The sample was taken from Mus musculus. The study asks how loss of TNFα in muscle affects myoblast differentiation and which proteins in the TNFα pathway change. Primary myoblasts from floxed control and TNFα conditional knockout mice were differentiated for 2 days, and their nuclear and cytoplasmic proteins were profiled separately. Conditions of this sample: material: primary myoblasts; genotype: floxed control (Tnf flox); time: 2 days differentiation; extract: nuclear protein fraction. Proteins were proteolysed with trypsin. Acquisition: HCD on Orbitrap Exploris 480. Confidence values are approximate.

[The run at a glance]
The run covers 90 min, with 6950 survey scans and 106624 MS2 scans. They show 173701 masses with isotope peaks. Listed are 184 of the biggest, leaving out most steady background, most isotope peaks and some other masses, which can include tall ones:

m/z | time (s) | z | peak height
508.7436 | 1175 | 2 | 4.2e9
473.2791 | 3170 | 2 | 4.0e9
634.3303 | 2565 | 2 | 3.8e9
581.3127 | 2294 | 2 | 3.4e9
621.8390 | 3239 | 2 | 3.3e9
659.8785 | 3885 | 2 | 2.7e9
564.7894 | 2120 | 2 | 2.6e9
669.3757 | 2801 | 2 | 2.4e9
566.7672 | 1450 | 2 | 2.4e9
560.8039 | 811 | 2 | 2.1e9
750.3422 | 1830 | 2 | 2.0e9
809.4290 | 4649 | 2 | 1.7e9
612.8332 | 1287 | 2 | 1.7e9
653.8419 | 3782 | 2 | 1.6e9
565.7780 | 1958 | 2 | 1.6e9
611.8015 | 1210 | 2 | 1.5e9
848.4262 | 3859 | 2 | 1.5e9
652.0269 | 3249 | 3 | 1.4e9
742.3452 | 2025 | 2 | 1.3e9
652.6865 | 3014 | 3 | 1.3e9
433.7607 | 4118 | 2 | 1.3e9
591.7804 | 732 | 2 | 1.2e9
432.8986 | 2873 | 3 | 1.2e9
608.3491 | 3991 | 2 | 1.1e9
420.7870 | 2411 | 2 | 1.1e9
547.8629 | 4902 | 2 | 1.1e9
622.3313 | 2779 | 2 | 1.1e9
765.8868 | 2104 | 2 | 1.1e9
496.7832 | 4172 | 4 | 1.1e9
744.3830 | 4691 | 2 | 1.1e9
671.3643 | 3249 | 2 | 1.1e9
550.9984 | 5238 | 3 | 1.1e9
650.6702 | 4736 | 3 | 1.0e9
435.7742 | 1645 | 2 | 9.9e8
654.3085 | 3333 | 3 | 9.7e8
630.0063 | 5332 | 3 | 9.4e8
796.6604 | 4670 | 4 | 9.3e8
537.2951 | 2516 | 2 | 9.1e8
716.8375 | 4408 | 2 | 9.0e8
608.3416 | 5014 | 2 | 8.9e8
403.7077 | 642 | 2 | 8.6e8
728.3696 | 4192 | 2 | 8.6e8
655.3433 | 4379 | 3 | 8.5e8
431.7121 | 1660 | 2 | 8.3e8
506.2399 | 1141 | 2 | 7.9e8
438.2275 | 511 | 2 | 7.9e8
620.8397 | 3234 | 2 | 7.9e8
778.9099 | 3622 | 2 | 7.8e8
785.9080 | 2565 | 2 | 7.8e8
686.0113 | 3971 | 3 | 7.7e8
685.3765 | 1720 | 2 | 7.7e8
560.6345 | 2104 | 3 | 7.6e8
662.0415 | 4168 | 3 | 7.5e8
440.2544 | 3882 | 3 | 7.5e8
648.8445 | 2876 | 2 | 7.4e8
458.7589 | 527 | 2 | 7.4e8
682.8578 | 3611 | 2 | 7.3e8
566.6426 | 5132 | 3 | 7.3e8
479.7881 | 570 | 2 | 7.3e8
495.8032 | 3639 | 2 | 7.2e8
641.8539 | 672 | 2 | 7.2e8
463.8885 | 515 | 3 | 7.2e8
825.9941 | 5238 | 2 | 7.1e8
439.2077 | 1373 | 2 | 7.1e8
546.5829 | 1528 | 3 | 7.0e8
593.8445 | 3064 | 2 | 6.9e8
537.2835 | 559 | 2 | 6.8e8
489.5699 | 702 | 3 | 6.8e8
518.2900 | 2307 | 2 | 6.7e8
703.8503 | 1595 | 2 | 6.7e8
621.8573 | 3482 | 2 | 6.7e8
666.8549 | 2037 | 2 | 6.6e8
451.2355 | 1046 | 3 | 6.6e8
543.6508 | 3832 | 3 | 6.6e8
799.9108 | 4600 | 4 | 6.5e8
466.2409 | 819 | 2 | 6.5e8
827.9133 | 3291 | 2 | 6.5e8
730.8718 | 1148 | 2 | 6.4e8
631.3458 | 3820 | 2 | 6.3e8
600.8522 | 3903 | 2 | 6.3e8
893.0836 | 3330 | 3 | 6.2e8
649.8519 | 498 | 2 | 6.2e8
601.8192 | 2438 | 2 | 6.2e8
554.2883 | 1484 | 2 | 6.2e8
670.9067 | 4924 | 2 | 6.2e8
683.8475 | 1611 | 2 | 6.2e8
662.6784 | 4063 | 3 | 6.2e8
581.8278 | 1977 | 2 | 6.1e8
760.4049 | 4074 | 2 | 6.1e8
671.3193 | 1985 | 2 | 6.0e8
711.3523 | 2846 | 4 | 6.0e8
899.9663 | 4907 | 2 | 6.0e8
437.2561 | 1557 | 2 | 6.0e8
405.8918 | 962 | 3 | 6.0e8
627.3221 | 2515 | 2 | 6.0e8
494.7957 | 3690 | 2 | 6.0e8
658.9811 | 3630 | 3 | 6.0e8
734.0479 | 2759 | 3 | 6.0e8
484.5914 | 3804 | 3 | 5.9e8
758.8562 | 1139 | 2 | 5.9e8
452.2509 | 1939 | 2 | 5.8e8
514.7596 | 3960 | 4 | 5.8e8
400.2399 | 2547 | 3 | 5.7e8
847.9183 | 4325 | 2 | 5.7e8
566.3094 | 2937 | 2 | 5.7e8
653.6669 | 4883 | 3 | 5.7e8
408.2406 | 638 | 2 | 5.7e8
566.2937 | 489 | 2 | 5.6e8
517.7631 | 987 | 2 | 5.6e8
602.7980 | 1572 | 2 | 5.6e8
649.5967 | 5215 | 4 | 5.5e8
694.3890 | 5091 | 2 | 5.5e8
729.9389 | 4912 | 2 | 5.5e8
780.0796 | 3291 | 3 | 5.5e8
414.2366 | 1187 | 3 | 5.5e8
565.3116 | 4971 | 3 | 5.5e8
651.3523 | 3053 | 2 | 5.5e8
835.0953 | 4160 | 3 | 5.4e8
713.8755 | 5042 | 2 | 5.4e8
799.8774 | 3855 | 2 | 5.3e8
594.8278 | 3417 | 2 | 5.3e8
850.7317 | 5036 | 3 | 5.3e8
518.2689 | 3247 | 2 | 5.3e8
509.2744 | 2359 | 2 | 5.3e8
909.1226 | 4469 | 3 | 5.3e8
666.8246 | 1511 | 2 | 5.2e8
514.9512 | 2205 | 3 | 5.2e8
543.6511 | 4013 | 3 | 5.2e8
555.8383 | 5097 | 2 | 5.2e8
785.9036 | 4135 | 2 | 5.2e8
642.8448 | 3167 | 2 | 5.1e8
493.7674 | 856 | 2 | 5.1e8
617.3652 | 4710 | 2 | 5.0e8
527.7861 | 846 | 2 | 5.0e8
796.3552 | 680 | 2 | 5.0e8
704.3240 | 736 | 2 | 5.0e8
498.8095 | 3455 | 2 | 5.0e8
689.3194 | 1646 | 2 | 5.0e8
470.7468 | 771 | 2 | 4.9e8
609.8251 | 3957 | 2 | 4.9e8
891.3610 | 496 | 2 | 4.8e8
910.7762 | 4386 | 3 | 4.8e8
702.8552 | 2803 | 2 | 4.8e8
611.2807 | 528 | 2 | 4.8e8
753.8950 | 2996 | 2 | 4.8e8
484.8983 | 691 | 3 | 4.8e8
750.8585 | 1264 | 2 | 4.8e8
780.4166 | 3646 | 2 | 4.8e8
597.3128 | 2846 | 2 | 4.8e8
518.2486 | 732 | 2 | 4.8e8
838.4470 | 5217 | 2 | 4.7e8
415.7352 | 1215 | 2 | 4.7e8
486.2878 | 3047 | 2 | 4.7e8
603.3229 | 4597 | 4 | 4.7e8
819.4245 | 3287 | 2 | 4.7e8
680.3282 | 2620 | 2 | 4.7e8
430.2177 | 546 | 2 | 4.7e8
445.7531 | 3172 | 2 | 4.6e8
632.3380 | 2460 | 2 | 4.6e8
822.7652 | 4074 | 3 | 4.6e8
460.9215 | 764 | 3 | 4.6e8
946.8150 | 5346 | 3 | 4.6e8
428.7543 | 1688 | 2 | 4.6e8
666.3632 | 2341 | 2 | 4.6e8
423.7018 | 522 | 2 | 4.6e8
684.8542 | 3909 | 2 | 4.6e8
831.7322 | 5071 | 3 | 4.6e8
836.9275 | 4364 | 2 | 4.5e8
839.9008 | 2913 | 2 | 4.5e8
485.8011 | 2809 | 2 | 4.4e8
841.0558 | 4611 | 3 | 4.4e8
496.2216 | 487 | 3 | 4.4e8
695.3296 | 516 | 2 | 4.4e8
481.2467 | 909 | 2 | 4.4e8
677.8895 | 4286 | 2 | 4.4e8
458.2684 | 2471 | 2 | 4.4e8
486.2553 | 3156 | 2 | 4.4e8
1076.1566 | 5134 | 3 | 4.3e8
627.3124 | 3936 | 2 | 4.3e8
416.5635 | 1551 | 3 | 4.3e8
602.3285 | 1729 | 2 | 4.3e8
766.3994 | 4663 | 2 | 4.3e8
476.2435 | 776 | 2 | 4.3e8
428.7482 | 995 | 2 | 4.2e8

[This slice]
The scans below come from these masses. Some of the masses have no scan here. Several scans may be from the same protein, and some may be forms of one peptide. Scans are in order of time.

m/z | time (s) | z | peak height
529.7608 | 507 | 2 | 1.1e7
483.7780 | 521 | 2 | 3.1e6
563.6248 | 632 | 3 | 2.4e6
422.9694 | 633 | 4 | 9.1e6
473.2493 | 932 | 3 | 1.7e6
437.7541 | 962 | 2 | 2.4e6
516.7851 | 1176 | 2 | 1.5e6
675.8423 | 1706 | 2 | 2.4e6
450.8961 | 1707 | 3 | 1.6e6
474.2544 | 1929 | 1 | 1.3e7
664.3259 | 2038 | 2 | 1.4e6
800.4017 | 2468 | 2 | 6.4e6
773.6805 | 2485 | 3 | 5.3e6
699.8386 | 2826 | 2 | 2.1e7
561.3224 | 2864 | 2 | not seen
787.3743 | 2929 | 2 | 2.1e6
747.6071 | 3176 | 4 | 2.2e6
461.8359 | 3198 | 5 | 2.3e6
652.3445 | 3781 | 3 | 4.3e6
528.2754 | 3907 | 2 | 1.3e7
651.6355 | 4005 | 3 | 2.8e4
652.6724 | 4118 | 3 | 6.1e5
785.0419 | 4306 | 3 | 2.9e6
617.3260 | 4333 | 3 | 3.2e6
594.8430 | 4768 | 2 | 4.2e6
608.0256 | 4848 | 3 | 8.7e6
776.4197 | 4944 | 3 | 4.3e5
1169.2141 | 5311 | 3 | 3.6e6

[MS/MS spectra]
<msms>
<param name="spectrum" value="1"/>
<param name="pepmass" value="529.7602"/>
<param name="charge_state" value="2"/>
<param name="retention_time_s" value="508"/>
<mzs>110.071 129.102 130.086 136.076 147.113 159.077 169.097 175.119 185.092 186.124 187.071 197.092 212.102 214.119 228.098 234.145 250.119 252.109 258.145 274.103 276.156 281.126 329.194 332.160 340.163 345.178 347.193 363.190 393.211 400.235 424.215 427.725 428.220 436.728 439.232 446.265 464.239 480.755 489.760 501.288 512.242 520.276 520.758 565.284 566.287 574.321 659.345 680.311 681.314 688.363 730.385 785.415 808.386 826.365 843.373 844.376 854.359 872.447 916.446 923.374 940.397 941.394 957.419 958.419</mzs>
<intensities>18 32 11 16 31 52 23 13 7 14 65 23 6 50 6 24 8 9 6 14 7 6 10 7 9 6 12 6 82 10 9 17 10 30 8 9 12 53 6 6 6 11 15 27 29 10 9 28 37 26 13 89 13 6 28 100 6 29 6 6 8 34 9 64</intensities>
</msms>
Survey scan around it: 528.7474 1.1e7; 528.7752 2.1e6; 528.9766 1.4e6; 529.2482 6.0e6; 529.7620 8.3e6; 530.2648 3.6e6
Interpretation: DASPNQVAEK (secure, 99%)
Source protein: ER membrane protein complex subunit 8 (Emc8, O70378)
Peak assignments: y1-H2O at 129.102 | y1-NH3 at 130.086 | y1 at 147.113 | a2 at 159.077 | b2 at 187.071 | y2-H2O at 258.145 | b3 at 274.103 | y2 at 276.156 | internal PNQ at 340.163 | y3 at 347.193 | y7++ at 393.211 | y8-H2O++ at 427.725 | y8++ at 436.728 | internal PNQV at 439.232 | y4 at 446.265 | p-H2O++ at 520.758 | y5 at 574.321 | y6 at 688.363 | y7 at 785.415 | y8 at 872.447
Probably mixed in: VNYDTTESK, charge 2, m/z 528.75; its peaks: b2 at 214.119 | y2 at 234.145 | y3 at 363.190 | y4 at 464.239 | y5 at 565.284 | y6 at 680.311 | y7 at 843.373 | y8 at 957.419

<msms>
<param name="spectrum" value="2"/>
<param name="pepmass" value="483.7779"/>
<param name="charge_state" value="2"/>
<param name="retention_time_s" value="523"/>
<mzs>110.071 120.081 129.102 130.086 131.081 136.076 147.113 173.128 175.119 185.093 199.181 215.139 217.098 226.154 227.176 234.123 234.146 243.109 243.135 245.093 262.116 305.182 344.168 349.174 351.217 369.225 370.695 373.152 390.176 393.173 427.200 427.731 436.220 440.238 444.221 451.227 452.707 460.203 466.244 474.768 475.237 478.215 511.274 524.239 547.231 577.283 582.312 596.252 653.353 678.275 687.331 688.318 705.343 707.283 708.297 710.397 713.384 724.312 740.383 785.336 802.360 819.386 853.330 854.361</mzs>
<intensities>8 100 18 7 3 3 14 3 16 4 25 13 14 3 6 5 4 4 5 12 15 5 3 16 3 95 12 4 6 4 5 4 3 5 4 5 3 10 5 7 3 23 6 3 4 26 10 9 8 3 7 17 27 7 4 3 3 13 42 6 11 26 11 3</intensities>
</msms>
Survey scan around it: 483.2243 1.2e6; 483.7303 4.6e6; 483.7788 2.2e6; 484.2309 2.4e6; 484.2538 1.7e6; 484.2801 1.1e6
Interpretation: LLSAAAHQR (secure, 99%)
Source protein: Collagen type V alpha 3 chain (Col5a3, Q9JLI2)
Peak assignments: imm(H) at 110.071 | y1 at 175.119 | a2 at 199.181 | b2 at 227.176 | y7++ at 370.695 | y3 at 440.238 | y4 at 511.274 | y5 at 582.312 | y6 at 653.353 | y7 at 740.383
Probably mixed in: FNQVESDK, charge 2, m/z 483.73; its peaks: y1 at 147.113 | y3 at 349.174 | b3 at 390.176 | y4 at 478.215 | y5 at 577.283 | y6 at 705.343 | y7 at 819.386

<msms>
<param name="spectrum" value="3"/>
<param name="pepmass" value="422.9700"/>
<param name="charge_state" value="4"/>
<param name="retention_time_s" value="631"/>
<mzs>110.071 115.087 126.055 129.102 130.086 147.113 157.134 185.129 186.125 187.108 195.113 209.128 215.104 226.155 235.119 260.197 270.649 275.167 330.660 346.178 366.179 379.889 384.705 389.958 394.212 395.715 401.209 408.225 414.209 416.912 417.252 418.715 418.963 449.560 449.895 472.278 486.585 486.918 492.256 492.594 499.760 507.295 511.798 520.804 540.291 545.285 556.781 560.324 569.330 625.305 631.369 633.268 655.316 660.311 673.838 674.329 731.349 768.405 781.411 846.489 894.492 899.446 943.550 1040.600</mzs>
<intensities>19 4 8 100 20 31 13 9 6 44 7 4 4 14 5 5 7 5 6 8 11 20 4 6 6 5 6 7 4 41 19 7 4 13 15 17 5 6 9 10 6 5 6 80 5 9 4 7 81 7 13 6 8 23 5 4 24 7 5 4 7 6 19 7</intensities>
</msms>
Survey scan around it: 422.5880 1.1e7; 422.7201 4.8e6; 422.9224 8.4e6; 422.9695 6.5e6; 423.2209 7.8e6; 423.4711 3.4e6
Interpretation: DVKPHNVMIDHQQK (secure, 99%)
Source protein: Casein kinase II subunit alpha' (Csnk2a2, O54833)
Peak assignments: imm(H) at 110.071 | y1-H2O at 129.102 | y1-NH3 at 130.086 | y1 at 147.113 | a2 at 187.108 | b2 at 215.104 | y4++ at 270.649 | b6++ at 346.178 | internal IDH at 366.179 | y6++ at 384.705 | y13++++ at 394.212 | b7++ at 395.715 | p-NH3++++ at 418.715 | p-NH3++++ M+1 at 418.963 | y11+++ at 449.560 | y11+++ M+1 at 449.895 | y12+++ at 492.256 | y12+++ M+1 at 492.594 | y8++ at 499.760 | y4 at 540.291 | y9++ at 556.781 | y10++ at 625.305 | y5 at 655.316 | y11++ at 673.838 | b6-NH3 at 674.329 | y6 at 768.405 | y7 at 899.446
Probably mixed in: KPPPSKEELLK, charge 3, m/z 422.59; its peaks: b2 at 226.155 | y2 at 260.197 | b5 at 507.295 | y5 at 631.369 | y8 at 943.550 | y9 at 1040.600

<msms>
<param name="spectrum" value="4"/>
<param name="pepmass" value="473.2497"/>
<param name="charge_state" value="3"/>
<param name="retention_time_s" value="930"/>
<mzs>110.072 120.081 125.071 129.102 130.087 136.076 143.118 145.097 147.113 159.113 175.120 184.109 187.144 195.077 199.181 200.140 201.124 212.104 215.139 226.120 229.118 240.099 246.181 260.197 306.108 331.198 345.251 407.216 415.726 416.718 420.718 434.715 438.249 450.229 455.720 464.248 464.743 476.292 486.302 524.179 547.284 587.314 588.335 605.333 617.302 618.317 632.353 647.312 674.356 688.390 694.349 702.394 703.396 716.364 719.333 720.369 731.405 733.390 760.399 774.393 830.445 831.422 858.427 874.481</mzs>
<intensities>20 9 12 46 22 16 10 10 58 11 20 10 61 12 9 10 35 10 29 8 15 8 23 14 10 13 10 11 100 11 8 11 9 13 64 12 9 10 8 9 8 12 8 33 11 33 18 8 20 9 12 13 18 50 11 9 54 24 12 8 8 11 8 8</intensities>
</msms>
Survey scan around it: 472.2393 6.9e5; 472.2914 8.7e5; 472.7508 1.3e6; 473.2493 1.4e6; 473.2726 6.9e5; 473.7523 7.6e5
Interpretation: no reliable match
Some peaks fit a peptide that may have been co-isolated: NPQEMVVK, charge 2, m/z 472.75; its peaks: y1 at 147.113 | b2 at 212.104 | y2 at 246.181 | y3 at 345.251 | y4 at 476.292 | y5 at 605.333 | y6 at 733.390 | y7 at 830.445

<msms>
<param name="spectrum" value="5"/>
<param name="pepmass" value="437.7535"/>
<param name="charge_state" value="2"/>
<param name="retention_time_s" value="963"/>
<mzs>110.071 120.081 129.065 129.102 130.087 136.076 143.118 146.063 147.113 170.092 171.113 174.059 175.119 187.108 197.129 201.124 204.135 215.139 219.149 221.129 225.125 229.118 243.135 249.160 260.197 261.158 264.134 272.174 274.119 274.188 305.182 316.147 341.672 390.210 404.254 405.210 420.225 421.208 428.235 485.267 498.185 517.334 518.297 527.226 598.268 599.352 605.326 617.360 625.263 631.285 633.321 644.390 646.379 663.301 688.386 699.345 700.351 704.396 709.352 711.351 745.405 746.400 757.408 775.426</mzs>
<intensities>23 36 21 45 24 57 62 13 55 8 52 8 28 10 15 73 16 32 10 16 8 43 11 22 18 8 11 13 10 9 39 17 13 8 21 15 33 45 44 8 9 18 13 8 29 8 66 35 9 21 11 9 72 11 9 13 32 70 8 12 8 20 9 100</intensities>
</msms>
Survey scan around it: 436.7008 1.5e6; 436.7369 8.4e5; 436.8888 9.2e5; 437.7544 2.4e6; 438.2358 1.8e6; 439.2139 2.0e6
Interpretation: VAVSISGNK (secure, 99%)
Source protein: Collagen type V alpha 3 chain (Col5a3, Q9JLI2)
Peak assignments: y1-H2O at 129.102 | y1-NH3 at 130.087 | a2 at 143.118 | y1 at 147.113 | b2 at 171.113 | y2 at 261.158 | y4 at 405.210 | y5 at 518.297 | y6 at 605.326 | y7 at 704.396 | y8 at 775.426

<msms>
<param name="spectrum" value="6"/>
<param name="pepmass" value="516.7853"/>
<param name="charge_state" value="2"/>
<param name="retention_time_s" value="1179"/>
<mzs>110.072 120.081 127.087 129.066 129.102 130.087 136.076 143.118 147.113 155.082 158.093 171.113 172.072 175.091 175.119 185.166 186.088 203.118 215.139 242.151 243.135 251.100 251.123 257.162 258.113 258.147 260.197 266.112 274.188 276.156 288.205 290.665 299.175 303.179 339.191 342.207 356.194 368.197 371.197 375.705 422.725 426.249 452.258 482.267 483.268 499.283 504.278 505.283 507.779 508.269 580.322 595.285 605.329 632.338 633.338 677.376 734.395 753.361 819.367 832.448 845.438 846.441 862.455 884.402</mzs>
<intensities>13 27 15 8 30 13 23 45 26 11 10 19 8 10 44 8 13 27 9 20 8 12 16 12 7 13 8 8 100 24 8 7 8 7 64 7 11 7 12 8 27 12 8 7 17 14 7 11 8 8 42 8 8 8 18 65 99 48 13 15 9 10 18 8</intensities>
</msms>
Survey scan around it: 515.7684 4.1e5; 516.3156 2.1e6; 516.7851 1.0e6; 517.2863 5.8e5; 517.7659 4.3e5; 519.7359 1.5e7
Interpretation: GLQGPPGPPGR (secure, 99%)
Source protein: Collagen type V alpha 3 chain (Col5a3, Q9JLI2)
Peak assignments: a2 at 143.118 | y1-NH3 at 158.093 | b2 at 171.113 | y1 at 175.119 | y6++ at 290.665 | b3 at 299.175 | y7++ at 339.191 | b4 at 356.194 | y4 at 426.249 | y5 at 483.268 | p-H2O++ at 507.779 | p-NH3++ at 508.269 | y6 at 580.322 | y7 at 677.376 | y8 at 734.395 | y9 at 862.455

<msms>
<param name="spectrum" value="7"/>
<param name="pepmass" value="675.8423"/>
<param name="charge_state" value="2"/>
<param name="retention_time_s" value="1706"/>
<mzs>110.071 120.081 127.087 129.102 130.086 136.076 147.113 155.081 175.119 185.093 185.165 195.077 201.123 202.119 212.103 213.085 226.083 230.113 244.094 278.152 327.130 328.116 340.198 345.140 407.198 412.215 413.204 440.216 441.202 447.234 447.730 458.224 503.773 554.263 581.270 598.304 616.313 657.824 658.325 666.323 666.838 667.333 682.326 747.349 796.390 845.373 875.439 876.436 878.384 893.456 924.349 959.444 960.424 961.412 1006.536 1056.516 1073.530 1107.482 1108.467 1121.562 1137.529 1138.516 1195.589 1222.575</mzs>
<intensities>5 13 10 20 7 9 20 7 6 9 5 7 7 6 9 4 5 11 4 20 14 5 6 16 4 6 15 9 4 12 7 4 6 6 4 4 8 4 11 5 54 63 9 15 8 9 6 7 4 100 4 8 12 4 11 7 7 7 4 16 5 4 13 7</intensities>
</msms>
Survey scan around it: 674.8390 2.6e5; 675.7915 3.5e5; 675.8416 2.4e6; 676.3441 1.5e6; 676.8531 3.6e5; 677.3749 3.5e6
Interpretation: QTDIPNKFEMK (secure, 99%)
Source protein: E3 ubiquitin-protein ligase NEDD4 (Nedd4, P46935)
Peak assignments: imm(F) at 120.081 | y1-H2O at 129.102 | y1-NH3 at 130.086 | y1 at 147.113 | a2 at 202.119 | b2-H2O at 212.103 | b2-NH3 at 213.085 | b2 at 230.113 | y2 at 278.152 | b3-H2O at 327.130 | b3-NH3 at 328.116 | internal PNK at 340.198 | b3 at 345.140 | y3 at 407.198 | b4-H2O at 440.216 | b4-NH3 at 441.202 | y7++ at 447.234 | b4 at 458.224 | y8++ at 503.773 | y4 at 554.263 | p-H2O++ at 666.838 | p-NH3++ at 667.333 | internal PNKFEM at 747.349 | y6 at 796.390 | y7-H2O at 875.439 | y7-NH3 at 876.436 | y7 at 893.456 | y8 at 1006.536 | b9 at 1073.530 | y9 at 1121.562

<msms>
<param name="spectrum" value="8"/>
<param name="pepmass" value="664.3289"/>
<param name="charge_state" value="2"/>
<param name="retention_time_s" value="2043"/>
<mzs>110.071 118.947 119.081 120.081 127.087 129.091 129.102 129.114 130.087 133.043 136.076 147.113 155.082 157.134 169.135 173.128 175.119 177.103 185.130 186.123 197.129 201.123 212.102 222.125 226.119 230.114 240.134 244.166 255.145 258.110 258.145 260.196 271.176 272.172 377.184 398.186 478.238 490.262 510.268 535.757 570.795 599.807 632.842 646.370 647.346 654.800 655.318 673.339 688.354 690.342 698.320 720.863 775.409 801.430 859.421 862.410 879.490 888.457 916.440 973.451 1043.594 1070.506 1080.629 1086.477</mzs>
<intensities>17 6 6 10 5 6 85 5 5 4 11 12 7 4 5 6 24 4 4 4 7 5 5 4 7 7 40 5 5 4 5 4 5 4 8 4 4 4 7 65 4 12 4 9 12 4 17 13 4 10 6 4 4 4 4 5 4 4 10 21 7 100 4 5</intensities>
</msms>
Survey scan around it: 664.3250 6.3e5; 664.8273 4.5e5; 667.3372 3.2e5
Interpretation: EKPGGWYSTFR (secure, 99%)
Source protein: Collagen type V alpha 3 chain (Col5a3, Q9JLI2)
Peak assignments: imm(F) at 120.081 | internal PG-CO at 127.087 | imm(R) at 129.114 | imm(Y) at 136.076 | internal PG at 155.082 | y1 at 175.119 | internal PGG at 212.102 | b5-H2O++ at 226.119 | b2-H2O at 240.134 | b2 at 258.145 | y4 at 510.268 | y9++ at 535.757 | y10++ at 599.807 | b6 at 655.318 | y5 at 673.339 | y6 at 859.421 | y7 at 916.440 | y8 at 973.451 | y9 at 1070.506

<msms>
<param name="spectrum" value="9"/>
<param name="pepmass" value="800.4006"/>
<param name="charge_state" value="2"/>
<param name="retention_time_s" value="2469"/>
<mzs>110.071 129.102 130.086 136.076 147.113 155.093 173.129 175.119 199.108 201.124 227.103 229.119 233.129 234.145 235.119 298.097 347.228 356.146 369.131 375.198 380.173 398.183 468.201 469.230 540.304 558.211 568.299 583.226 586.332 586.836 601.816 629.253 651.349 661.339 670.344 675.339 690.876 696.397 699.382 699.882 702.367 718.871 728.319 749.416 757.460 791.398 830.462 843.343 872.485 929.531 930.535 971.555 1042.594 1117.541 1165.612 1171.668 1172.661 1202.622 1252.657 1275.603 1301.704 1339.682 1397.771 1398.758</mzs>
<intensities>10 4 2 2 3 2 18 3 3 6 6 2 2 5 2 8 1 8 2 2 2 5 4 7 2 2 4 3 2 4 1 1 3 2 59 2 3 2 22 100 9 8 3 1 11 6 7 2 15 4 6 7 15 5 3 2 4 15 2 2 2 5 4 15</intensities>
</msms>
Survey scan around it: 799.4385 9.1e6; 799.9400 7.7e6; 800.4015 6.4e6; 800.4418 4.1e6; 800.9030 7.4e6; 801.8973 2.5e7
Interpretation: YPHC(+57.02)AVN(+0.98)GLLVAER (secure, 99%)
Source protein: ER membrane protein complex subunit 8 (Emc8, O70378)
Peak assignments: imm(H) at 110.071 | imm(Y) at 136.076 | y1 at 175.119 | a2 at 233.129 | y3 at 375.198 | b3-H2O at 380.173 | b3 at 398.183 | internal HC(+57.02)AV at 468.201 | b4 at 558.211 | y11++ at 601.816 | b5 at 629.253 | y12-H2O++ at 661.339 | y12++ at 670.344 | y13++ at 718.871 | b6 at 728.319 | y7 at 757.460 | p-H2O++ at 791.398 | b7 at 843.343 | y8 at 872.485 | y9 at 971.555 | y10 at 1042.594 | y11 at 1202.622 | y12 at 1339.682

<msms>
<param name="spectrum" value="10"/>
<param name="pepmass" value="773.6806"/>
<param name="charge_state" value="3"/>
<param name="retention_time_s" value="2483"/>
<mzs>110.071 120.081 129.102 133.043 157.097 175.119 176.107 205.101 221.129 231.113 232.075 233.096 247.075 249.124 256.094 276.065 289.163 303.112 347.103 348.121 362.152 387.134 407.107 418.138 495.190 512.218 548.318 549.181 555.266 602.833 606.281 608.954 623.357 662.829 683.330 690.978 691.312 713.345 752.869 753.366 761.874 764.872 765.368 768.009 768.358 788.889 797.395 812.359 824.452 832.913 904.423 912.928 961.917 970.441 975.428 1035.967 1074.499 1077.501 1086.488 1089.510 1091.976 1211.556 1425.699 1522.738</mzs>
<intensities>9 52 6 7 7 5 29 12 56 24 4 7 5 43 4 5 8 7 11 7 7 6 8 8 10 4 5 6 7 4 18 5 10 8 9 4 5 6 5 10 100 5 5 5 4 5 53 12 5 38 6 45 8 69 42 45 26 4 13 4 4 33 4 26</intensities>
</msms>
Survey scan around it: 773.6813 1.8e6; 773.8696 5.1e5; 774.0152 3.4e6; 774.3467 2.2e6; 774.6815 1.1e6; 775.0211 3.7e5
Interpretation: FTMDC(+57.02)AAPTIHVYEQHENR (secure, 99%)
Source protein: ER membrane protein complex subunit 8 (Emc8, O70378)
Peak assignments: imm(H) at 110.071 | imm(F) at 120.081 | imm(C(cam)) at 133.043 | y1 at 175.119 | internal TM-CO at 205.101 | a2 at 221.129 | b2-H2O at 231.113 | internal C(+57.02)A at 232.075 | internal TM at 233.096 | internal MD at 247.075 | b2 at 249.124 | internal DC(+57.02) at 276.065 | y2 at 289.163 | internal C(+57.02)AA at 303.112 | internal DC(+57.02)A at 347.103 | internal TMD at 348.121 | b3-H2O at 362.152 | internal MDC(+57.02) at 407.107 | internal DC(+57.02)AA at 418.138 | b4 at 495.190 | internal PTIHV at 548.318 | y4 at 555.266 | y9++ at 606.281 | y10++ at 662.829 | y5 at 683.330 | y17+++ at 690.978 | y17+++ M+1 at 691.312 | y11++ at 713.345 | y12-H2O++ at 752.869 | y12-NH3++ at 753.366 | y12++ at 761.874 | p-NH3+++ at 768.009 | y13-NH3++ at 788.889 | y13++ at 797.395 | y6 at 812.359 | y14++ at 832.913 | y15-NH3++ at 904.423 | y15++ at 912.928 | y16-NH3++ at 961.917 | y16++ at 970.441 | y7 at 975.428 | y17++ at 1035.967 | y8 at 1074.499 | y18++ at 1086.488 | y9 at 1211.556 | y11 at 1425.699 | y12 at 1522.738

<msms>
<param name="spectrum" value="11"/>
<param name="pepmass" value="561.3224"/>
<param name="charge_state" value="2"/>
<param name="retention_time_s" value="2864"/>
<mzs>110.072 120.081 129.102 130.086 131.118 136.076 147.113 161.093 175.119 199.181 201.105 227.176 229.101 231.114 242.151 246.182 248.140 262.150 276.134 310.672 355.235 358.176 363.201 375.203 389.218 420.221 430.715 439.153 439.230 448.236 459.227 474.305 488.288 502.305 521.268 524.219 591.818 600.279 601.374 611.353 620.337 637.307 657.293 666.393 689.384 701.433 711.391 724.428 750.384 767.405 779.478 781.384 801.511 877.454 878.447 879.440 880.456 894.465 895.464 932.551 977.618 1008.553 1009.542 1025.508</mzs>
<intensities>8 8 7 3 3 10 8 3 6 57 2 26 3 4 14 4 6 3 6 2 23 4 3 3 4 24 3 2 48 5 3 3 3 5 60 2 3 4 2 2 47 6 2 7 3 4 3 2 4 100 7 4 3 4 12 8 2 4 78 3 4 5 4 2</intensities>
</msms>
Interpretation: LLQFVTGTSR (secure, 98%)
Source protein: E3 ubiquitin-protein ligase NEDD4 (Nedd4, P46935) (or a close relative)
Peak assignments: imm(F) at 120.081 | y1 at 175.119 | a2 at 199.181 | b2 at 227.176 | internal LQ at 242.151 | internal QF-CO at 248.140 | y2 at 262.150 | internal QF at 276.134 | y6++ at 310.672 | b3 at 355.235 | y3 at 363.201 | y7-H2O++ at 375.203 | internal LQF at 389.218 | y4 at 420.221 | y8-H2O++ at 439.230 | y8++ at 448.236 | a4 at 474.305 | internal LQFV at 488.288 | b4 at 502.305 | y5 at 521.268 | b5 at 601.374 | y6 at 620.337 | y7-NH3 at 750.384 | y7 at 767.405 | y8-H2O at 877.454 | y8 at 895.464 | y9 at 1008.553

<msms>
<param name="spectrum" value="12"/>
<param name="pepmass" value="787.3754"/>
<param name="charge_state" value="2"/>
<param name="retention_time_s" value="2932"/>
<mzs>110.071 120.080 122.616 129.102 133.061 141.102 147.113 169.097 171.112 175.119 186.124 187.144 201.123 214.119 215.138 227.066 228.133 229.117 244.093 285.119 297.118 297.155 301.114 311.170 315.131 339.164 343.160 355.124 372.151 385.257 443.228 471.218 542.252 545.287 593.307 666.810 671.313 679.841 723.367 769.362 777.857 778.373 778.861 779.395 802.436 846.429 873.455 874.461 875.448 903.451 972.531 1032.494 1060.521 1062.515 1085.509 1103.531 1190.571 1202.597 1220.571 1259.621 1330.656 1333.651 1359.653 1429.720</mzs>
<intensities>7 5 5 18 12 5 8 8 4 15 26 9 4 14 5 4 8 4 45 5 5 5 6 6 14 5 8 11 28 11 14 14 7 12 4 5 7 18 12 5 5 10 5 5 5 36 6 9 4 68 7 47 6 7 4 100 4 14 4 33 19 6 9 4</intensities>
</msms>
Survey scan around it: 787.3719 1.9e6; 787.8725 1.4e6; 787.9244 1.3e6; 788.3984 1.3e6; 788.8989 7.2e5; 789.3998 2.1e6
Interpretation: DQAGVAEGPGFC(+57.02)PLR (secure, 99%)
Source protein: Collagen type V alpha 3 chain (Col5a3, Q9JLI2)
Peak assignments: imm(F) at 120.080 | internal VA at 171.112 | y1 at 175.119 | b2-NH3 at 227.066 | internal AGV at 228.133 | b2 at 244.093 | b3-H2O at 297.118 | b3 at 315.131 | b4-NH3 at 355.124 | b4 at 372.151 | y3 at 385.257 | a5 at 443.228 | b5 at 471.218 | b6 at 542.252 | y4 at 545.287 | p-H2O++ at 778.373 | p-NH3++ at 778.861 | y7 at 846.429 | y8 at 903.451 | y9 at 1032.494 | y10 at 1103.531 | y11 at 1202.597 | y12 at 1259.621 | y13 at 1330.656

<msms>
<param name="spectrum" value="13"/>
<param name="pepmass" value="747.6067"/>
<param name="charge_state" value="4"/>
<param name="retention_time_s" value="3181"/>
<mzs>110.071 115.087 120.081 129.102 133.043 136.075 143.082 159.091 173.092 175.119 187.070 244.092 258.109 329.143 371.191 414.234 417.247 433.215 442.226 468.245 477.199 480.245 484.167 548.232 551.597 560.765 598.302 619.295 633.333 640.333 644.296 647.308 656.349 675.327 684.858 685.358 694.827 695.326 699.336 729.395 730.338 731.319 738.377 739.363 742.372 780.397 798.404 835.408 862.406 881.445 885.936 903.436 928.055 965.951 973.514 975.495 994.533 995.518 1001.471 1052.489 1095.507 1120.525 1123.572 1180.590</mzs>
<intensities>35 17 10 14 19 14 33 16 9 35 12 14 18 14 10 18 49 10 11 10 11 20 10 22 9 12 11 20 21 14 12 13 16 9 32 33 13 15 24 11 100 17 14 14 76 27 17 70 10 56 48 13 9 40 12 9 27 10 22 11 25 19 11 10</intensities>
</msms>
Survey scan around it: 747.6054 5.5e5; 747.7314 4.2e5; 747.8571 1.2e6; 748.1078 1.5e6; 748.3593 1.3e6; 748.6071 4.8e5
Interpretation: AAEGIQEVSTAC(+57.02)TWN(+0.98)GRPC(+57.02)SLSVHIDK (probable, 85%)
Source protein: Alpha-1-syntrophin (Snta1, Q61234)
Peak assignments: imm(H) at 110.071 | a2 at 115.087 | y1-H2O at 129.102 | imm(C(cam)) at 133.043 | b2 at 143.082 | imm(W) at 159.091 | internal AEG at 258.109 | b4 at 329.143 | internal IQE at 371.191 | a5 at 414.234 | b5 at 442.226 | y16+++ at 644.296 | y11++ at 656.349 | y12++ at 684.858 | y12++ M+1 at 685.358 | b7 at 699.336 | y13++ at 742.372 | b8-H2O at 780.397 | b8 at 798.404 | y14++ at 835.408 | y15++ at 885.936 | y16++ at 965.951 | y17++ at 1001.471 | y19++ at 1095.507

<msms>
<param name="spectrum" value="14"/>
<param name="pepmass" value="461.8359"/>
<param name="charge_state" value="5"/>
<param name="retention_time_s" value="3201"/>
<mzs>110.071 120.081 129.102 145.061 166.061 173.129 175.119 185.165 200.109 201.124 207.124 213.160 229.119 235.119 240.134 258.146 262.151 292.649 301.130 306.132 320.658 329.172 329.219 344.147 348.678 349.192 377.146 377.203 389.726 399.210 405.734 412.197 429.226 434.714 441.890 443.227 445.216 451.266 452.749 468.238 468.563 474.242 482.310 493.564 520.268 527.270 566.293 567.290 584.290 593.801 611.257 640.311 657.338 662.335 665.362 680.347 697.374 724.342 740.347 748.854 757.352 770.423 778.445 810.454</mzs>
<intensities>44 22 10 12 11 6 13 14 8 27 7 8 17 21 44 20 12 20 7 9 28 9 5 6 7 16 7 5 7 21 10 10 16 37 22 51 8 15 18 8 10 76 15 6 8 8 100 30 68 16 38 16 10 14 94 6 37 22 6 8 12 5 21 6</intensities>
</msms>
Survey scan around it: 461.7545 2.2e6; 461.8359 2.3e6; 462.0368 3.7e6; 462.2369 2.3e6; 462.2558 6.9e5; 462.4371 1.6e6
Interpretation: KYHIDLDPHFNDILGQHSR (secure, 99%)
Source protein: Casein kinase II subunit alpha' (Csnk2a2, O54833)
Peak assignments: imm(H) at 110.071 | imm(F) at 120.081 | y1 at 175.119 | y3++ at 200.109 | internal ID-CO at 201.124 | internal PH-CO at 207.124 | internal ID at 229.119 | internal PH at 235.119 | y2 at 262.151 | y5++ at 292.649 | internal YH at 301.130 | b5-NH3++ at 320.658 | b5++ at 329.172 | internal DLD at 344.147 | y6++ at 349.192 | internal FND at 377.146 | b6-NH3++ at 377.203 | y3 at 399.210 | y7++ at 405.734 | b3-NH3 at 412.197 | b3 at 429.226 | b7-NH3++ at 434.714 | y11+++ at 441.890 | b7++ at 443.227 | y12+++ at 474.242 | y9++ at 520.268 | y4 at 527.270 | y5 at 584.290 | y10++ at 593.801 | internal PHFND at 611.257 | b5-NH3 at 640.311 | b5 at 657.338 | y11++ at 662.335 | y6-NH3 at 680.347 | y6 at 697.374 | internal PHFNDI at 724.342 | b6 at 770.423 | y7 at 810.454
Probably mixed in: GSLVDYLR, charge 2, m/z 461.75; its peaks: b2 at 145.061 | b3 at 258.146 | y3 at 451.266 | y4 at 566.293 | y5 at 665.362 | y6 at 778.445

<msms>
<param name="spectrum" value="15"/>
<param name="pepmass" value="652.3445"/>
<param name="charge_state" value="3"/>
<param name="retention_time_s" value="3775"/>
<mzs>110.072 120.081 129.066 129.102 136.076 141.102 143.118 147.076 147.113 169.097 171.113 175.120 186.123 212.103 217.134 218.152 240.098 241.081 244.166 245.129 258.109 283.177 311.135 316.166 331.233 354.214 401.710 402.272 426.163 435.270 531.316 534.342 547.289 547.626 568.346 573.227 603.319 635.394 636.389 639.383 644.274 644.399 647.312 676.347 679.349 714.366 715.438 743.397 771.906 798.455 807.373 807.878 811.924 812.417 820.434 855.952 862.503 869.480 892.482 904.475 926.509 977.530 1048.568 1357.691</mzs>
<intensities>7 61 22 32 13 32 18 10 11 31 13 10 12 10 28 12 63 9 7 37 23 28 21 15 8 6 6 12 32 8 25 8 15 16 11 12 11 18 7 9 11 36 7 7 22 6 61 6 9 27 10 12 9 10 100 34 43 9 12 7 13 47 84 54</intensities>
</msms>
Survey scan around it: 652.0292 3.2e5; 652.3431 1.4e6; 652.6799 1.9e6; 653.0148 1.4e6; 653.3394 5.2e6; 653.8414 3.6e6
Interpretation: FPAPGKPGNYQYTVFLR (secure, 99%)
Source protein: Translocation protein SEC63 homolog (Sec63, Q8VHE0)
Peak assignments: imm(F) at 120.081 | imm(Y) at 136.076 | y1 at 175.120 | a2 at 217.134 | b2 at 245.129 | internal PGK at 283.177 | b3 at 316.166 | internal APGK at 354.214 | y3 at 435.270 | y4 at 534.342 | y14+++ at 547.289 | y14+++ M+1 at 547.626 | y16+++ at 603.319 | y5 at 635.394 | y11++ at 679.349 | y12++ at 743.397 | y13++ at 771.906 | y6 at 798.455 | y14-NH3++ at 811.924 | y14++ at 820.434 | y15++ at 855.952 | y16++ at 904.475 | y7 at 926.509 | y11 at 1357.691
Probably mixed in: EQADFAIEALAK, charge 2, m/z 653.34; its peaks: y1 at 147.113 | y2 at 218.152 | b2 at 258.109 | y3 at 331.233 | y4 at 402.272 | y5 at 531.316 | y6 at 644.399 | y7 at 715.438 | y8 at 862.503 | y9 at 977.530 | y10 at 1048.568

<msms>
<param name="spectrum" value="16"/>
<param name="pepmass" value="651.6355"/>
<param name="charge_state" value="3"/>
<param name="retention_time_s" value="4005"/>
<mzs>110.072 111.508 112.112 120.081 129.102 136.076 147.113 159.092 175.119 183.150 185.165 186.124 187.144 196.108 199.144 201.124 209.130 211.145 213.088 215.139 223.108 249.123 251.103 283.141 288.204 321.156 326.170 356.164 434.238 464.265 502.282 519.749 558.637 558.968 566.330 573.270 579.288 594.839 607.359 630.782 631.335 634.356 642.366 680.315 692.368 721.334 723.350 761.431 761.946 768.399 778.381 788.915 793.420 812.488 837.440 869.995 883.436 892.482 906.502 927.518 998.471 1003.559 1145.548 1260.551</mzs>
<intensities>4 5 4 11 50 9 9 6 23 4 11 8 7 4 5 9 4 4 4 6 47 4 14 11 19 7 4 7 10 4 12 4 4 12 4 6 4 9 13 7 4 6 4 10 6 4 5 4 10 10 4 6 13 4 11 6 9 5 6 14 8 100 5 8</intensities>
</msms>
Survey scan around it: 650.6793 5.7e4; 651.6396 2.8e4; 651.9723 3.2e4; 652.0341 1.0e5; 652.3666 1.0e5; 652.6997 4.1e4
Interpretation: SYETLVDFDN(+0.98)HLDDIR (secure, 98%)
Source protein: ER membrane protein complex subunit 8 (Emc8, O70378)
Peak assignments: imm(H) at 110.072 | imm(F) at 120.081 | imm(Y) at 136.076 | y1 at 175.119 | a2 at 223.108 | b2 at 251.103 | y2 at 288.204 | y9++ at 573.270 | y10++ at 630.782 | y5 at 631.335 | y11++ at 680.315 | y6 at 768.399 | y13-H2O++ at 778.381 | y7 at 883.436 | y8 at 998.471 | y10 at 1260.551

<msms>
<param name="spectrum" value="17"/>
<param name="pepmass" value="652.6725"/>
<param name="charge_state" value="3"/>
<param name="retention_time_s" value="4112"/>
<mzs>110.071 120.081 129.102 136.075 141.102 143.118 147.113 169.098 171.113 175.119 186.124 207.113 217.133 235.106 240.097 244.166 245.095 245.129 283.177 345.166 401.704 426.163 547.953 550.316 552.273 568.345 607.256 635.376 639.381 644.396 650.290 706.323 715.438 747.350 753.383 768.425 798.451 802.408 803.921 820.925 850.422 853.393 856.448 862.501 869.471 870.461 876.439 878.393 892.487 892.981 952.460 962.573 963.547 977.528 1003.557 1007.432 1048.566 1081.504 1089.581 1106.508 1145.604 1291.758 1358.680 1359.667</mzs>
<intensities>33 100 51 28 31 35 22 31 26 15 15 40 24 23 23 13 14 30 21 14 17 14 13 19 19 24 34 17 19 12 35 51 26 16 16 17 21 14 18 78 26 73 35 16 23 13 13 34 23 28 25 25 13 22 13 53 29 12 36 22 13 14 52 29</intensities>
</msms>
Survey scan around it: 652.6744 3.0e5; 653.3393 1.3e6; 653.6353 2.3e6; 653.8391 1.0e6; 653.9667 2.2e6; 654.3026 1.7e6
Relative to scan 15, the neutral mass is about 0.98 Da heavier. Recurring here: scan 15's b2, y1 and y6. Shifted by that mass, divided by the ion's charge: scan 15's y11 to 1358.680, y14++ to 820.925, y15++ to 856.448.
Interpretation: FPAPGKPGN(+0.98)YQYTVFLR (favoured, 75%)
Source protein: Translocation protein SEC63 homolog (Sec63, Q8VHE0), if the peptide is right
Peak assignments: imm(F) at 120.081 | imm(Y) at 136.075 | y1 at 175.119 | a2 at 217.133 | b2 at 245.129 | internal PGK at 283.177 | y6 at 798.451 | y14++ at 820.925 | b9-NH3 at 850.422 | y15++ at 856.448 | y8 at 1089.581 | y11 at 1358.680

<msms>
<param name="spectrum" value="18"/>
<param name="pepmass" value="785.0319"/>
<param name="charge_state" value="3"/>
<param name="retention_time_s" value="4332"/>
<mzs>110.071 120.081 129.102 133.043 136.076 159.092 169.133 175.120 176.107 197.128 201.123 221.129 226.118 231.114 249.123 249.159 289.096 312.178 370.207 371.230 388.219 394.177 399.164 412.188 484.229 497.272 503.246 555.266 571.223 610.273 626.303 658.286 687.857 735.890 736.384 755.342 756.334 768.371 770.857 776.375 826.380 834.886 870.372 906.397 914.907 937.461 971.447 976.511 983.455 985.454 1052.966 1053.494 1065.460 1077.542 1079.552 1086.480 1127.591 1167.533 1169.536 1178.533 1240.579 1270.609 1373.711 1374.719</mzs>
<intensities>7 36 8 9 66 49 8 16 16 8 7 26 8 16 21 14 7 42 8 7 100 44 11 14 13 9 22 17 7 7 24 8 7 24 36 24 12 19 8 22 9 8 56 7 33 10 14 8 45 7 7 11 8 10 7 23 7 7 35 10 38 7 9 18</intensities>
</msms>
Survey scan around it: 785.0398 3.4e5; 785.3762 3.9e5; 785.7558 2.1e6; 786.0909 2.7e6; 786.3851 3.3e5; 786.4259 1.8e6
Interpretation: FTYIC(+57.02)QNSVAWLDEAAGDHR (secure, 99%)
Source protein: Collagen type V alpha 3 chain (Col5a3, Q9JLI2)
Peak assignments: imm(H) at 110.071 | imm(F) at 120.081 | imm(C(cam)) at 133.043 | imm(Y) at 136.076 | imm(W) at 159.092 | y1 at 175.120 | a2 at 221.129 | b2-H2O at 231.114 | b2 at 249.123 | internal C(+57.02)Q at 289.096 | y2 at 312.178 | b3-H2O at 394.177 | b3 at 412.188 | y4 at 484.229 | y5 at 555.266 | y6 at 626.303 | y7 at 755.342 | y14++ at 770.857 | y15-NH3++ at 826.380 | y15++ at 834.886 | y8 at 870.372 | y16-NH3++ at 906.397 | y16++ at 914.907 | y17++ at 971.447 | y9 at 983.455 | y18++ at 1052.966 | b10-NH3 at 1167.533 | y10 at 1169.536 | y11 at 1240.579

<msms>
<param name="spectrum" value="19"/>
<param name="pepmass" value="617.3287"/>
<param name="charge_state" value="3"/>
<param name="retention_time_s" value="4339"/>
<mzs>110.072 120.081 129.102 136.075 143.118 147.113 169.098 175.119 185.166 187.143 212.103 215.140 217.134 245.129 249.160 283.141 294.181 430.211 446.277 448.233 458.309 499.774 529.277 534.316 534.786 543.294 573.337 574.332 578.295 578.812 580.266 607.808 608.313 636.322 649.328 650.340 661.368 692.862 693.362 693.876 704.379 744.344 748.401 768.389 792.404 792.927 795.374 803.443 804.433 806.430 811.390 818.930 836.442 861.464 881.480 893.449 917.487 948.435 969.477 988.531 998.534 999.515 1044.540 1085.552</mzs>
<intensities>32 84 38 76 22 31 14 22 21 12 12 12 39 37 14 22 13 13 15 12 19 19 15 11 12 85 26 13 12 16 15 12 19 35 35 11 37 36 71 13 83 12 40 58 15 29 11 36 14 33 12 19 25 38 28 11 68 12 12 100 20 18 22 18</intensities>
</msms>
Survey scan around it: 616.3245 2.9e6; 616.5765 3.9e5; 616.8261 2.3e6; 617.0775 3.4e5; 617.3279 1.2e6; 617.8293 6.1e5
Interpretation: QHQWLLYLSNSGYLK (secure, 99%)
Source protein: MKIAA0225 protein (Nup205, Q6ZQG1)
Peak assignments: imm(H) at 110.072 | y1-H2O at 129.102 | imm(Y) at 136.075 | y1 at 147.113 | b4 at 580.266 | y7 at 768.389 | y13++ at 792.927 | b6 at 806.430 | y14++ at 861.464 | y8 at 881.480 | y9 at 1044.540

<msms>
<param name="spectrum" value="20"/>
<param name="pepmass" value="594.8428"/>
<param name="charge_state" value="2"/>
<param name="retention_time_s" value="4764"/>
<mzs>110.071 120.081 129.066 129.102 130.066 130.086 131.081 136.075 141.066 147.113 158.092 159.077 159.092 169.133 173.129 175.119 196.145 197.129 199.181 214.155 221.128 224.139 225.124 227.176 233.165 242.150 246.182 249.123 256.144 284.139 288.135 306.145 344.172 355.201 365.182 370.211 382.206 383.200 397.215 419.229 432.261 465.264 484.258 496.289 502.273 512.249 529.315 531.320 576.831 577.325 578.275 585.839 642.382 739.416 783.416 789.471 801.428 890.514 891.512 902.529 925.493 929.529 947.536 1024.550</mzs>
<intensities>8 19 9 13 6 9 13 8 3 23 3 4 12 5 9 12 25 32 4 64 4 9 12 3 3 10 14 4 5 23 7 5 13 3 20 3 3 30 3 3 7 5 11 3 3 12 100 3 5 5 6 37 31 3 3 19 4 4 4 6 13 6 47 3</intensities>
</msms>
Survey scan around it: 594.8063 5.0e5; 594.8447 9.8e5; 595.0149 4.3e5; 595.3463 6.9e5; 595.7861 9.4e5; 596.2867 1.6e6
Interpretation: QIGTFIPWVK (secure, 99%)
Source protein: Alpha-1-syntrophin (Snta1, Q61234)
Peak assignments: imm(F) at 120.081 | y1-H2O at 129.102 | y1-NH3 at 130.086 | internal GT-CO at 131.081 | internal GT-H2O at 141.066 | y1 at 147.113 | internal GT at 159.077 | imm(W) at 159.092 | a2 at 214.155 | internal TF-CO at 221.128 | b2-H2O at 224.139 | b2-NH3 at 225.124 | b2 at 242.150 | y2 at 246.182 | internal TF at 249.123 | internal PW-CO at 256.144 | internal PW at 284.139 | internal GTF-H2O at 288.135 | internal GTF at 306.145 | b4-H2O at 382.206 | internal IGTF at 419.229 | y3 at 432.261 | y8-H2O++ at 465.264 | internal IPWV at 496.289 | y4 at 529.315 | p-H2O++ at 585.839 | b7-H2O at 739.416 | y6 at 789.471 | y7 at 890.514 | y7 M+1 at 891.512 | b8-H2O at 925.493 | y8-H2O at 929.529 | y8 at 947.536

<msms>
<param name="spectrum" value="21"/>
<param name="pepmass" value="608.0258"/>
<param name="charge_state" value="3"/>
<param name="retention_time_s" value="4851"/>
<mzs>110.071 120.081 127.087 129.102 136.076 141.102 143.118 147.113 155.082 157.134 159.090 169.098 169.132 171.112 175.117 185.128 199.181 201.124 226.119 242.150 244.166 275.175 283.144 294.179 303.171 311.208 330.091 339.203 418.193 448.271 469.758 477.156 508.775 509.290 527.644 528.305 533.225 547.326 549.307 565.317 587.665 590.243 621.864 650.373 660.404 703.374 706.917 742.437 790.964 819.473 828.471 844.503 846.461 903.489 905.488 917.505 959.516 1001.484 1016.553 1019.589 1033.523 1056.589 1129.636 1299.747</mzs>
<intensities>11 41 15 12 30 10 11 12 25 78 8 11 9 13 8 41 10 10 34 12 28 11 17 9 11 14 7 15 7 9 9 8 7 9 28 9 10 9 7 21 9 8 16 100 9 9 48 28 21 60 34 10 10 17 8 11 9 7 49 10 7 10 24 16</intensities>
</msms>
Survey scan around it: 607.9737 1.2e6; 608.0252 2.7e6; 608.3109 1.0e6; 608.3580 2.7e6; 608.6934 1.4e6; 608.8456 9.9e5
Interpretation: ALGPALGLLGDSFRPLPK (secure, 99%)
Source protein: Collagen type V alpha 3 chain (Col5a3, Q9JLI2)
Peak assignments: imm(F) at 120.081 | internal GP-CO at 127.087 | y1-H2O at 129.102 | internal PA-CO at 141.102 | internal LG-CO at 143.118 | y1 at 147.113 | internal GP at 155.082 | a2 at 157.134 | internal PA at 169.098 | internal LG at 171.112 | b2 at 185.128 | internal GPA at 226.119 | b3 at 242.150 | y2 at 244.166 | a4 at 311.208 | b4 at 339.203 | y9++ at 508.775 | y15+++ at 527.644 | y10++ at 565.317 | y11++ at 621.864 | y12++ at 650.373 | y13++ at 706.917 | y14++ at 742.437 | y15++ at 790.964 | y16++ at 819.473 | y7 at 844.503 | y9 at 1016.553 | y10 at 1129.636 | y12 at 1299.747

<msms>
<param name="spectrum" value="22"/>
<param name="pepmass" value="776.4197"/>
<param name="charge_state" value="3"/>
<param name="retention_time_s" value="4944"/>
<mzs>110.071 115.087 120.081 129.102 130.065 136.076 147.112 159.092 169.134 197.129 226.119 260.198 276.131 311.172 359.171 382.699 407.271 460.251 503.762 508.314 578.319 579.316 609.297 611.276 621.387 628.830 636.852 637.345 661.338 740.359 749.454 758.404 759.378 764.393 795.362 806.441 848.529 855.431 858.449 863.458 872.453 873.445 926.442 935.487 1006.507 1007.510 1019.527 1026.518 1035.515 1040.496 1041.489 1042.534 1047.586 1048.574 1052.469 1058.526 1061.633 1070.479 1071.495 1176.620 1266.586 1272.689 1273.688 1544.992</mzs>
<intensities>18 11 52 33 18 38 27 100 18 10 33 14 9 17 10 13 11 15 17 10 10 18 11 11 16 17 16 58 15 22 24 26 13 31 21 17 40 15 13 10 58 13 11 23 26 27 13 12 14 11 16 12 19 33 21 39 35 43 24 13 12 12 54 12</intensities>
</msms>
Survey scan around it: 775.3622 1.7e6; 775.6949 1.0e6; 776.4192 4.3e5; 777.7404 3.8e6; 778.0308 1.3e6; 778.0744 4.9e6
Interpretation: KFSYVDADGSPVNVVQLTFLK (secure, 99%)
Source protein: Collagen type V alpha 3 chain (Col5a3, Q9JLI2)
Peak assignments: imm(F) at 120.081 | y1-H2O at 129.102 | imm(Y) at 136.076 | y1 at 147.112 | y2 at 260.198 | internal PVN at 311.172 | y3 at 407.271 | y4 at 508.314 | y5 at 621.387 | b6 at 740.359 | y6 at 749.454 | y7 at 848.529 | b8 at 926.442 | y19++ at 1026.518 | b10-H2O at 1052.469 | y9 at 1061.633 | b10 at 1070.479 | b12 at 1266.586
Probably mixed in: KVNESSLNWPQLENIGNFIK, charge 3, m/z 777.41; its peaks: b7 at 758.404 | y9 at 1047.586 | b9 at 1058.526 | y11 at 1272.689

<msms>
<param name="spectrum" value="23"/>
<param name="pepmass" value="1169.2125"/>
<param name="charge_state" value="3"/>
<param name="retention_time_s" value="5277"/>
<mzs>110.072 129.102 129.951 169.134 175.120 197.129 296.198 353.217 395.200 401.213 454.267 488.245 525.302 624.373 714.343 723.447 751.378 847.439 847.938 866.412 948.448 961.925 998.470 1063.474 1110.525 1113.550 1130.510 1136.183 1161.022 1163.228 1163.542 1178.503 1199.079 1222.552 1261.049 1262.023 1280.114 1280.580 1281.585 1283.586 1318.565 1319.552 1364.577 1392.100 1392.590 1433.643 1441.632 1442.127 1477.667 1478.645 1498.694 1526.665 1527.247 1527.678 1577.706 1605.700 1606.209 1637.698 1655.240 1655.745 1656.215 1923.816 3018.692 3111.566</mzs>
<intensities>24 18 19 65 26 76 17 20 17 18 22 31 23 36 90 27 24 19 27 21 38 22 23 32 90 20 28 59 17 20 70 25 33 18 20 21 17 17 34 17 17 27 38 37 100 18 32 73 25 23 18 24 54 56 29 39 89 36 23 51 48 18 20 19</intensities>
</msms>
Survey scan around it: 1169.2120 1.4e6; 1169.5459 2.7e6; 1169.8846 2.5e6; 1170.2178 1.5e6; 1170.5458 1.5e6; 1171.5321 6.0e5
Interpretation: VPVGTGLVFDEQLNDFHC(+57.02)LWDDSFPESPER (secure, 99%)
Source protein: Protein deacetylase HDAC6 (Hdac6, Q9Z2V5)
Peak assignments: imm(H) at 110.072 | a2 at 169.134 | y1 at 175.120 | b2 at 197.129 | b3 at 296.198 | b4 at 353.217 | y3 at 401.213 | b5 at 454.267 | y4 at 488.245 | internal PVGTGL at 525.302 | b7 at 624.373 | y6 at 714.343 | b8 at 723.447 | y8 at 948.448 | y9 at 1063.474 | y29+++ at 1136.183 | p-NH3+++ at 1163.542 | y10 at 1178.503 | y20++ at 1261.049 | y21++ at 1318.565 | y11 at 1364.577 | y22++ at 1392.100 | y22++ M+1 at 1392.590 | y23++ at 1441.632 | y23++ M+1 at 1442.127 | y12 at 1477.667 | y25++ at 1526.665 | y27++ at 1605.700 | y27++ M+1 at 1606.209 | y13 at 1637.698 | y28++ at 1655.240 | y28++ M+1 at 1655.745

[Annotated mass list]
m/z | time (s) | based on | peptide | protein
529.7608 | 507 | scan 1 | DASPNQVAEK | Emc8
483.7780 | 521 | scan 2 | LLSAAAHQR | Col5a3
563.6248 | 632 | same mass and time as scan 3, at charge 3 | DVKPHNVMIDHQQK | Csnk2a2
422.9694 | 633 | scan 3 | DVKPHNVMIDHQQK | Csnk2a2
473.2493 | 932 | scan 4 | not assigned | -
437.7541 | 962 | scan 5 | VAVSISGNK | Col5a3
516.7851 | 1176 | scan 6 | GLQGPPGPPGR | Col5a3
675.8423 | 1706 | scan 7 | QTDIPNKFEMK | Nedd4
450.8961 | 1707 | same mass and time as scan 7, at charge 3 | QTDIPNKFEMK | Nedd4
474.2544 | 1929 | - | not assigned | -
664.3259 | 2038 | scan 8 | EKPGGWYSTFR | Col5a3
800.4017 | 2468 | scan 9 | YPHC(+57.02)AVN(+0.98)GLLVAER | Emc8
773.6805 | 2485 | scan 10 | FTMDC(+57.02)AAPTIHVYEQHENR | Emc8
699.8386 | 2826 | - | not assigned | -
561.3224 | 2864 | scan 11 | LLQFVTGTSR | Nedd4 (or a close relative)
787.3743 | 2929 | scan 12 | DQAGVAEGPGFC(+57.02)PLR | Col5a3
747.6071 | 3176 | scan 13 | AAEGIQEVSTAC(+57.02)TWN(+0.98)GRPC(+57.02)SLSVHIDK | Snta1
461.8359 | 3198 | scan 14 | KYHIDLDPHFNDILGQHSR | Csnk2a2
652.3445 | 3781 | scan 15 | FPAPGKPGNYQYTVFLR | Sec63
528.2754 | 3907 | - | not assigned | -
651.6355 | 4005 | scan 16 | SYETLVDFDN(+0.98)HLDDIR | Emc8
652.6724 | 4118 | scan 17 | FPAPGKPGN(+0.98)YQYTVFLR (uncertain) | Sec63, if the peptide is right
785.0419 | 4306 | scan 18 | FTYIC(+57.02)QNSVAWLDEAAGDHR | Col5a3
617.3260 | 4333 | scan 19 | QHQWLLYLSNSGYLK | Nup205
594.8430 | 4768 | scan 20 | QIGTFIPWVK | Snta1
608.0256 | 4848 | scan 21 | ALGPALGLLGDSFRPLPK | Col5a3
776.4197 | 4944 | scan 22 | KFSYVDADGSPVNVVQLTFLK | Col5a3
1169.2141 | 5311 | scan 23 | VPVGTGLVFDEQLNDFHC(+57.02)LWDDSFPESPER | Hdac6

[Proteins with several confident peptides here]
- Scans 1, 9, 10 and 16: 4 peptides of ER membrane protein complex subunit 8 (Emc8, O70378). These scans cover residues 21-34, 98-107, 129-147 and 176-191 of its 207 residues.
- Scans 2, 5, 6, 8, 12, 18, 21 and 22: 8 peptides of Collagen type V alpha 3 chain (Col5a3, Q9JLI2). These scans cover residues 44-58, 122-139, 151-159, 514-524, 1598-1608 and 1612-1661 of its 1739 residues.
- Scans 3 and 14: 2 peptides of Casein kinase II subunit alpha' (Csnk2a2, O54833). These scans cover residues 157-170 and 261-279 of its 350 residues.
- Scans 7 and 11: 2 peptides of E3 ubiquitin-protein ligase NEDD4 (Nedd4, P46935). These scans cover residues 523-533 and 810-819 of its 887 residues. 1 of the peptides could also come from a close relative.
- Scans 13 and 20: 2 peptides of Alpha-1-syntrophin (Snta1, Q61234). These scans cover residues 261-270 and 401-427 of its 503 residues.